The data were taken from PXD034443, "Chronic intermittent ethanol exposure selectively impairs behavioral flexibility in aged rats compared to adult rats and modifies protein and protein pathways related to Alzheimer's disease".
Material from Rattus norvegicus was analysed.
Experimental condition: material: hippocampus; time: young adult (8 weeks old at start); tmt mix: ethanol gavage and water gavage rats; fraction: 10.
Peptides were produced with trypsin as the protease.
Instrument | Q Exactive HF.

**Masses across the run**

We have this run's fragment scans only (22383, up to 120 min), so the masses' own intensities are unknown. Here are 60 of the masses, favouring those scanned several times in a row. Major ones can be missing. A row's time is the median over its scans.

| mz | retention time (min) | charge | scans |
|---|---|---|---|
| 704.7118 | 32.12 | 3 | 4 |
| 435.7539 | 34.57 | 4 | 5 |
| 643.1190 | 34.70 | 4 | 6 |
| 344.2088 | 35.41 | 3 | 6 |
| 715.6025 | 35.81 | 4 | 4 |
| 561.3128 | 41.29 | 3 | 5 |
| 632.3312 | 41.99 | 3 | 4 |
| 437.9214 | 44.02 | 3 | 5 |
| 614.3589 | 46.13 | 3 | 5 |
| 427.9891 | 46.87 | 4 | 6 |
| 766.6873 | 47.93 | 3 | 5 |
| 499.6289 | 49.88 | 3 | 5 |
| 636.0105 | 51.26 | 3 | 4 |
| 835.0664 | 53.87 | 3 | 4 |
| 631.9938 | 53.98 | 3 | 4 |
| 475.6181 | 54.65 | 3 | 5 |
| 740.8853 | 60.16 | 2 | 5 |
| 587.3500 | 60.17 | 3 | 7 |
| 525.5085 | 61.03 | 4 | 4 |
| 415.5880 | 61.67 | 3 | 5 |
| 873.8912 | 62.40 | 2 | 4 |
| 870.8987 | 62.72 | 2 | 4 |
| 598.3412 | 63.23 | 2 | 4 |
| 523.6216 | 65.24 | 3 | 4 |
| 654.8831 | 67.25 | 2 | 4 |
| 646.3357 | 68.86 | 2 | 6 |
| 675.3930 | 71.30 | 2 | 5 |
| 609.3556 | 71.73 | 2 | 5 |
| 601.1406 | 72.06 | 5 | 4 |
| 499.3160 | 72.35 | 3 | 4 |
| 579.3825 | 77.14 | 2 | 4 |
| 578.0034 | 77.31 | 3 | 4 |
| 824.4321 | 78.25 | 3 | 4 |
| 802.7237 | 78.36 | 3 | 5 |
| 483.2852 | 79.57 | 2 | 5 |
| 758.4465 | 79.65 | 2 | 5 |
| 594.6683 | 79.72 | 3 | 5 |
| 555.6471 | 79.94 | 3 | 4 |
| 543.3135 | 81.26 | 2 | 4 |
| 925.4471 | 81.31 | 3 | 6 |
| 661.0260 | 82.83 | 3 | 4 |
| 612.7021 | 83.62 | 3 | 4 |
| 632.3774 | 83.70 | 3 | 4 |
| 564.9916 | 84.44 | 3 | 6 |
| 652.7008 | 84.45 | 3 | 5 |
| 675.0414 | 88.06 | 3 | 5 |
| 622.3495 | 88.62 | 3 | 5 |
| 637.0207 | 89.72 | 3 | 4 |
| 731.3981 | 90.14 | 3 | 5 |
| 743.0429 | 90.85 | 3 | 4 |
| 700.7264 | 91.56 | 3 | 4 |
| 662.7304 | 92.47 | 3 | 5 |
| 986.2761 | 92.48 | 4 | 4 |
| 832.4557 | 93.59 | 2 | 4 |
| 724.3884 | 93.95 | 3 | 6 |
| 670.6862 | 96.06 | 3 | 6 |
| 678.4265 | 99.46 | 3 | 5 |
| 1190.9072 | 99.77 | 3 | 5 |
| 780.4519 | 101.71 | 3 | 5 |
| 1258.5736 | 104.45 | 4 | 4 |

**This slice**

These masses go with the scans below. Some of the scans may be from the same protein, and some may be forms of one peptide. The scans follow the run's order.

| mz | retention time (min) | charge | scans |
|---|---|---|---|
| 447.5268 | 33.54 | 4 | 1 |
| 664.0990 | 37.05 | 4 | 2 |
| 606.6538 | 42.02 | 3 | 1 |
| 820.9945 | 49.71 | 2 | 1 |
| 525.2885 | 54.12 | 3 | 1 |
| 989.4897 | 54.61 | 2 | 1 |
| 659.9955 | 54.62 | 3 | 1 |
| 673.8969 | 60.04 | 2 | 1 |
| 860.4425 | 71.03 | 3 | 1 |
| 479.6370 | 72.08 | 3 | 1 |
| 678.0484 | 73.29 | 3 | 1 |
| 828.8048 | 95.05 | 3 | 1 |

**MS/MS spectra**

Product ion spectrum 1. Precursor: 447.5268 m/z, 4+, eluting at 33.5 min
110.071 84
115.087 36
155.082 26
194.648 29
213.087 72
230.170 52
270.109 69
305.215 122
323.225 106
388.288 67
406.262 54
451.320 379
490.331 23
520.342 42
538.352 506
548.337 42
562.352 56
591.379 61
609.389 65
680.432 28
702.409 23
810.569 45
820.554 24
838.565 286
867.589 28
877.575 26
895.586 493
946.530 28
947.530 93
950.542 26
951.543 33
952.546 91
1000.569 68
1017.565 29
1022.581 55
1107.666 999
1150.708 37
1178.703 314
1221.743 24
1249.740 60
Candidate: [+304.2071]-TK[+304.2071]GPDAASK[+304.2071]
Confidence: very strong, 99%
Protein: 26S proteasome regulatory subunit 4 (Psmc1, P62193)
Fragment matches:
internal-GP 155.082
internal-PD 213.087
internal-GPD 270.109
cleaved tag 305.215
b1 406.262
y1 451.320
internal-K[+304.2071]G 490.331
y2-H2O 520.342
y2 538.352
y3-H2O 591.379
y3 609.389
y4 680.432
internal-K[+304.2071]GPD 702.409
a2 810.569
b2-H2O 820.554
b2 838.565
a3 867.589
b3-H2O 877.575
b3 895.586
b5 1107.666
a6 1150.708
b6 1178.703
a7 1221.743
b7 1249.740

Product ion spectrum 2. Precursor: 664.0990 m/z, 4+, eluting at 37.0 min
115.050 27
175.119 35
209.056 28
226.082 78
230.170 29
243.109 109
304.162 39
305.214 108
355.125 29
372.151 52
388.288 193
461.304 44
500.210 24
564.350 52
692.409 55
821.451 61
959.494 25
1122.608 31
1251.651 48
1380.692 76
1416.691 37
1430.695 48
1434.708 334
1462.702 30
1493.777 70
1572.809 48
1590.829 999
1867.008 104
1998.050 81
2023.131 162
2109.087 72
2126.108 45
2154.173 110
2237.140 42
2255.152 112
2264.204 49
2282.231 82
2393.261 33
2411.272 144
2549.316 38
Candidate: NQEQMK[+304.2071]PLEEK[+304.2071]QEEER
Confidence: very strong, 99%
Protein: 26S proteasome regulatory subunit 4 (Psmc1, P62193)
Fragment matches:
y1 175.119
b2-NH3 226.082
b2 243.109
y2 304.162
cleaved tag 305.214
b3-NH3 355.125
b3 372.151
b4 500.210
internal-MK[+304.2071] 564.350
internal-QMK[+304.2071] 692.409
internal-EQMK[+304.2071] 821.451
y6 1122.608
y7 1251.651
y8 1380.692
y9 1493.777
y10-H2O 1572.809
y10 1590.829
y11 2023.131
y12 2154.173
y13-H2O 2264.204
y13 2282.231
y14-H2O 2393.261
y14 2411.272

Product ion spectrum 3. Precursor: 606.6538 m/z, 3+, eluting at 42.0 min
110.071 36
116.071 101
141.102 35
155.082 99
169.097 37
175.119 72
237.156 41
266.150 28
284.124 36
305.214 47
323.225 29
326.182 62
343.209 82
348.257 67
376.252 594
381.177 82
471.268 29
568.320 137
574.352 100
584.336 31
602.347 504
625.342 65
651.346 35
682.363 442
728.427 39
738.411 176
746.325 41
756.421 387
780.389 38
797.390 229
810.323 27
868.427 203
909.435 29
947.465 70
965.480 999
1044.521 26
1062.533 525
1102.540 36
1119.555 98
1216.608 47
Candidate: [+304.2071]-APEPGPPADGGPGAPAR
Confidence: very strong, 99%
Protein: Sorting nexin (Snx18, D3ZZ38)
Fragment matches:
internal-PA-CO 141.102
internal-PG 155.082
internal-PA 169.097
y1 175.119
internal-PPA 266.150
internal-EPG 284.124
cleaved tag 305.214
y3-NH3 326.182
y3 343.209
a1 348.257
b1 376.252
internal-PEPG 381.177
y5 471.268
y6 568.320
a3 574.352
b3-H2O 584.336
b3 602.347
y7 625.342
y8 682.363
a5 728.427
b5-H2O 738.411
b5 756.421
y9 797.390
y10 868.427
y11-H2O 947.465
y11 965.480
y12-H2O 1044.521
y12 1062.533
y13 1119.555
y14 1216.608

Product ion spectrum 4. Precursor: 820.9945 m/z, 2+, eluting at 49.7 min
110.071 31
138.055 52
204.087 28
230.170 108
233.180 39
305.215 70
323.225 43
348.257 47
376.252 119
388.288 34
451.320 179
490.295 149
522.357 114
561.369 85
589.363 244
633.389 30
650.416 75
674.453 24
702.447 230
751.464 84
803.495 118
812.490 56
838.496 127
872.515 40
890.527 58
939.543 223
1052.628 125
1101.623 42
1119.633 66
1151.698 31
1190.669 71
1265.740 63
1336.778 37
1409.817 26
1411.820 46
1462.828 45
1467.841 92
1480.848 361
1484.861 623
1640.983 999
Candidate: [+304.2071]-ANVITSTQAK[+304.2071]
Confidence: very strong, 99%
Protein: G protein-coupled receptor 155 (Predicted), isoform CRA_a (Gpr155, A6HM90)
Fragment matches:
cleaved tag 305.215
a1 348.257
b1 376.252
y1 451.320
b2 490.295
y2 522.357
a3 561.369
b3 589.363
y3-NH3 633.389
y3 650.416
a4 674.453
b4 702.447
y4 751.464
b5 803.495
p-NH3^2+ 812.490
y5 838.496
b6-H2O 872.515
b6 890.527
y6 939.543
y7 1052.628
b8-H2O 1101.623
b8 1119.633
y8 1151.698
b9 1190.669
y9 1265.740
p 1640.983

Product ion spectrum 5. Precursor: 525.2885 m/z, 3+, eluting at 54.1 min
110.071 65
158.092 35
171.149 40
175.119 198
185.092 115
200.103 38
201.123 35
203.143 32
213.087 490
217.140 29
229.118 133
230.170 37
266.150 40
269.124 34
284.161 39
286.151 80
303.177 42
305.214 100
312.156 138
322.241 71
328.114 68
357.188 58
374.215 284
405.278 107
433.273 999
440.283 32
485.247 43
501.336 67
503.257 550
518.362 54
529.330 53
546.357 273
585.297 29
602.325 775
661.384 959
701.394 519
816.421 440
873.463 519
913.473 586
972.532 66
Candidate: [+304.2071]-QIDPDVVEAQR
Confidence: very strong, 99%
Protein: Deubiquitinating protein VCPIP1 (Vcpip1, Q8CF97)
Fragment matches:
y1-NH3 158.092
y1 175.119
internal-DP-CO 185.092
internal-AQ 200.103
internal-ID-CO 201.123
internal-DP 213.087
internal-ID 229.118
y2-NH3 286.151
y2 303.177
cleaved tag 305.214
internal-PDV 312.156
internal-DPD 328.114
y3-NH3 357.188
y3 374.215
a1 405.278
b1 433.273
y4-H2O 485.247
y4 503.257
a2 518.362
b2-NH3 529.330
b2 546.357
y5-NH3 585.297
y5 602.325
b3 661.384
y6 701.394
y7 816.421
b5 873.463
y8 913.473
b6 972.532

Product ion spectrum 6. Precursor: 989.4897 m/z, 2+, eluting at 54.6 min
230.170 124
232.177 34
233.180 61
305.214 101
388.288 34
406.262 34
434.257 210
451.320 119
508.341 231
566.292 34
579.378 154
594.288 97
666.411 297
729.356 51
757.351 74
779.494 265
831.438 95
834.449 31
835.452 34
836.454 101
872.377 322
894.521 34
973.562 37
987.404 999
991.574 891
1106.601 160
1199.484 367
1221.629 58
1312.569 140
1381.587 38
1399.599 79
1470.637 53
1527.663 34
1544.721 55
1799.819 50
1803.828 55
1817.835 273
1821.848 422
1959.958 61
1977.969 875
Candidate: [+304.2071]-EC[+57.0215]YDDPDISAGK[+304.2071]
Confidence: very strong, 99%
Protein: Ubiquitin carboxyl-terminal hydrolase CYLD (Cyld, Q66H62)
Fragment matches:
cleaved tag 305.214
a1 406.262
b1 434.257
y1 451.320
y2 508.341
a2 566.292
y3 579.378
b2 594.288
y4 666.411
a3 729.356
b3 757.351
y5 779.494
b4 872.377
y6 894.521
y7-H2O 973.562
b5 987.404
y7 991.574
y8 1106.601
b7 1199.484
y9 1221.629
b8 1312.569
b9-H2O 1381.587
b9 1399.599
b10 1470.637
b11 1527.663
y11 1544.721
p 1977.969

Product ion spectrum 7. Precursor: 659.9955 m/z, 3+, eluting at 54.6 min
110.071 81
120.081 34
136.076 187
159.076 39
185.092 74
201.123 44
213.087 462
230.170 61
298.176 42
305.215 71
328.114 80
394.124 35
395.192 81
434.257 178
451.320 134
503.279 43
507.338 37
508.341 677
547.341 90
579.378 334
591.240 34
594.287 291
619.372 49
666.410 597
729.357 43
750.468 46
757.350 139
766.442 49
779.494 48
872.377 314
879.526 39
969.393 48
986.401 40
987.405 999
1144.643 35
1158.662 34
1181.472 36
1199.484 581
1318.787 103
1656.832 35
Same neutral mass as scan 6, at another charge and at about the same time. Recurring here: scan 6's b4, b5, b7, y1, y2, y3, y4 and y5.
Candidate: [+304.2071]-EC[+57.0215]YDDPDISAGK[+304.2071]
Confidence: very strong, 99%
Protein: Ubiquitin carboxyl-terminal hydrolase CYLD (Cyld, Q66H62)
Fragment matches:
Y immonium 136.076
internal-SA 159.076
internal-DP-CO 185.092
internal-IS 201.123
internal-DP 213.087
cleaved tag 305.215
internal-DDP 328.114
internal-YDD 394.124
b1 434.257
y1 451.320
y2 508.341
y3 579.378
b2 594.287
y4 666.410
a3 729.357
b3 757.350
y5 779.494
b4 872.377
b5-H2O 969.393
b5 987.405
b7-H2O 1181.472
b7 1199.484

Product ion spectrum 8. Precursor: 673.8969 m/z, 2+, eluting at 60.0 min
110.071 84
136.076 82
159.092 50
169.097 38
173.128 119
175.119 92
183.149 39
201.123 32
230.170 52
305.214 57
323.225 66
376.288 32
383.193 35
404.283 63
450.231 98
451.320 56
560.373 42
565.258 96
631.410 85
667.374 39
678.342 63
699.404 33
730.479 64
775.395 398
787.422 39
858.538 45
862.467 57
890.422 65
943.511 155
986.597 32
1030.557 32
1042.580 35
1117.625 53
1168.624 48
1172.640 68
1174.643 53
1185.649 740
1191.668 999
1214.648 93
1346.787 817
Candidate: [+304.2071]-VGVAVQQWR
Confidence: strong, 90%
Protein: E3 ubiquitin-protein ligase listerin (Ltn1, F1M9Q3)
Fragment matches:
W immonium 159.092
y1 175.119
cleaved tag 305.214
a1 376.288
b1 404.283
b3 560.373
b4 631.410
b5 730.479
y6 787.422
b6 858.538
y8 943.511
b7 986.597
p 1346.787

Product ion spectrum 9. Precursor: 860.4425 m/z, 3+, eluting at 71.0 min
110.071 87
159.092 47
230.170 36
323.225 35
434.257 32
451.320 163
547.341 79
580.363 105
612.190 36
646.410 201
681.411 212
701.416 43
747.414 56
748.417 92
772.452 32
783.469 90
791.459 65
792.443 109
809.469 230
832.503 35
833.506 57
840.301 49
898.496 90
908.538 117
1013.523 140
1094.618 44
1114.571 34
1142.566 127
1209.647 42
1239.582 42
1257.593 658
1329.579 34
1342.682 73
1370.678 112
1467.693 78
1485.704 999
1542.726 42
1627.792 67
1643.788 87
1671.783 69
Candidate: [+304.2071]-ELVHDDEDIDWVQTEK[+304.2071]
Confidence: very strong, 99%
Protein: Protein kinase C zeta type (Prkcz, P09217)
Fragment matches:
H immonium 110.071
W immonium 159.092
b1 434.257
y1 451.320
b2 547.341
y2 580.363
b3 646.410
y3 681.411
b4 783.469
y4-H2O 791.459
y4-NH3 792.443
y4 809.469
b5 898.496
y5 908.538
b6 1013.523
y6 1094.618
a7 1114.571
b7 1142.566
y7 1209.647
b8-H2O 1239.582
b8 1257.593
a9 1342.682
b9 1370.678
b10-H2O 1467.693
b10 1485.704
a11 1643.788
b11 1671.783

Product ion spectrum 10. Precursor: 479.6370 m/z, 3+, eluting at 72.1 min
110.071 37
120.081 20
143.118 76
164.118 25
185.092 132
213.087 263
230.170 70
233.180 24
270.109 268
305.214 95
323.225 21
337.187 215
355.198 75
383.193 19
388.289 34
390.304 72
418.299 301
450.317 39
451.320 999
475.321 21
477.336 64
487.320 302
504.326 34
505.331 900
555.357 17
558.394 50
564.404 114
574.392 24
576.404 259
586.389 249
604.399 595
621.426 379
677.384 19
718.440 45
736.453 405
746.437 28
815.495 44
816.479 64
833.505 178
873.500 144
Candidate: [+304.2071]-LSVPDGLK[+304.2071]
Confidence: very strong, 99%
Protein: Band 3 anion transport protein (Slc4a1, P23562)
Fragment matches:
internal-PD-CO 185.092
internal-PD 213.087
internal-PDG 270.109
cleaved tag 305.214
internal-PDGL 383.193
a1 390.304
b1 418.299
y1 451.320
a2 477.336
b2-H2O 487.320
b2 505.331
y2 564.404
a3 576.404
b3-H2O 586.389
b3 604.399
y3 621.426
y4-H2O 718.440
y4 736.453
y5-H2O 815.495
b5 816.479
y5 833.505
b6 873.500

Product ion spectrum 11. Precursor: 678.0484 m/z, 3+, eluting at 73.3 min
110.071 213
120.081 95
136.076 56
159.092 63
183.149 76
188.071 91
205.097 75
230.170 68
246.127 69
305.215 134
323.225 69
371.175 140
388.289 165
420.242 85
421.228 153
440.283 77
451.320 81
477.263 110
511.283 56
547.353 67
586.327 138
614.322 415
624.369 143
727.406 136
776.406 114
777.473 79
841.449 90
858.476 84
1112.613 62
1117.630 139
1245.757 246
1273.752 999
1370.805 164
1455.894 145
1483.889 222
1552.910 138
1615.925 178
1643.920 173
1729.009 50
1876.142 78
Candidate: [+304.2071]-DGHLNK[+304.2071]PIC[+57.0215]IAW
Confidence: very strong, 99%
Protein: Deubiquitinating protein VCPIP1 (Vcpip1, Q8CF97)
Fragment matches:
H immonium 110.071
W immonium 159.092
y1 205.097
cleaved tag 305.215
internal-PIC[+57.0215] 371.175
b1 420.242
b5^2+ 421.228
b2 477.263
internal-NK[+304.2071] 547.353
a3 586.327
b3 614.322
b4 727.406
b5 841.449
a6 1245.757
b6 1273.752
b7 1370.805
a8 1455.894
b8 1483.889
a9 1615.925
b9 1643.920

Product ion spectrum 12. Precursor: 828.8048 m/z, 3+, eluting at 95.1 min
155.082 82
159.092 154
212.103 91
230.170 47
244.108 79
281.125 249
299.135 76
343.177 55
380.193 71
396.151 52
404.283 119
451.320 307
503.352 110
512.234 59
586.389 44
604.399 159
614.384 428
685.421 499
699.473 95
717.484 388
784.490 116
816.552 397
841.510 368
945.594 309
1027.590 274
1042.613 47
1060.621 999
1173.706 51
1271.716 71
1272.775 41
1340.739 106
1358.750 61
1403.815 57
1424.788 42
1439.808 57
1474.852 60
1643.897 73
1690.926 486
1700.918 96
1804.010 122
Candidate: [+304.2071]-VVTLVEDPGGSVWGVAYK[+304.2071]
Confidence: very strong, 99%
Protein: Putative glutathione-specific gamma-glutamylcyclotransferase 2 (Chac2, Q641Z5)
Fragment matches:
internal-PG 155.082
W immonium 159.092
internal-PGG 212.103
internal-WG 244.108
internal-PGGS 299.135
internal-VWG 343.177
b1 404.283
y1 451.320
b2 503.352
b3-H2O 586.389
b3 604.399
y2 614.384
y3 685.421
b4-H2O 699.473
b4 717.484
y4 784.490
b5 816.552
y5 841.510
b6 945.594
y6 1027.590
b7-H2O 1042.613
b7 1060.621
b10 1271.716
b11-H2O 1340.739
b11 1358.750
y11 1424.788
b12-H2O 1439.808
b13 1643.897
b14 1700.918

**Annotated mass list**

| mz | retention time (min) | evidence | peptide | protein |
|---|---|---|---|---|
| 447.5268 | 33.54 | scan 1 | [+304.2071]-TK[+304.2071]GPDAASK[+304.2071] | Psmc1 |
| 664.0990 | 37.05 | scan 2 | NQEQMK[+304.2071]PLEEK[+304.2071]QEEER | Psmc1 |
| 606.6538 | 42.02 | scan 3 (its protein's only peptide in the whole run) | [+304.2071]-APEPGPPADGGPGAPAR | Snx18 (rests on one peptide) |
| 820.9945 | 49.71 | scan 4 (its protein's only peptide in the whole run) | [+304.2071]-ANVITSTQAK[+304.2071] | Gpr155 (rests on one peptide) |
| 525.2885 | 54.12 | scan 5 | [+304.2071]-QIDPDVVEAQR | Vcpip1 |
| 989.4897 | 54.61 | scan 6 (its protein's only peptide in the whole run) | [+304.2071]-EC[+57.0215]YDDPDISAGK[+304.2071] | Cyld (rests on one peptide) |
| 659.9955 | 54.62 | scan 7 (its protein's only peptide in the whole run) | [+304.2071]-EC[+57.0215]YDDPDISAGK[+304.2071] | Cyld (rests on one peptide) |
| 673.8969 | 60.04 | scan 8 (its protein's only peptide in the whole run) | [+304.2071]-VGVAVQQWR | Ltn1 (rests on one peptide) |
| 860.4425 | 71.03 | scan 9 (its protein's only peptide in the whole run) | [+304.2071]-ELVHDDEDIDWVQTEK[+304.2071] | Prkcz (rests on one peptide) |
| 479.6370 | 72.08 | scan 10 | [+304.2071]-LSVPDGLK[+304.2071] | Slc4a1 |
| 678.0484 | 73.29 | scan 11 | [+304.2071]-DGHLNK[+304.2071]PIC[+57.0215]IAW | Vcpip1 |
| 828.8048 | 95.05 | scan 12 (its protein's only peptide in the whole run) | [+304.2071]-VVTLVEDPGGSVWGVAYK[+304.2071] | Chac2 (rests on one peptide) |

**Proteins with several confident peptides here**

- Scans 1 and 2: 2 peptides of 26S proteasome regulatory subunit 4 (Psmc1, P62193). These scans cover residues 40-48 and 81-96 of its 440 residues.
- Scans 5 and 11: 2 peptides of Deubiquitinating protein VCPIP1 (Vcpip1, Q8CF97). These scans cover residues 335-346 and 1095-1105 of its 1221 residues.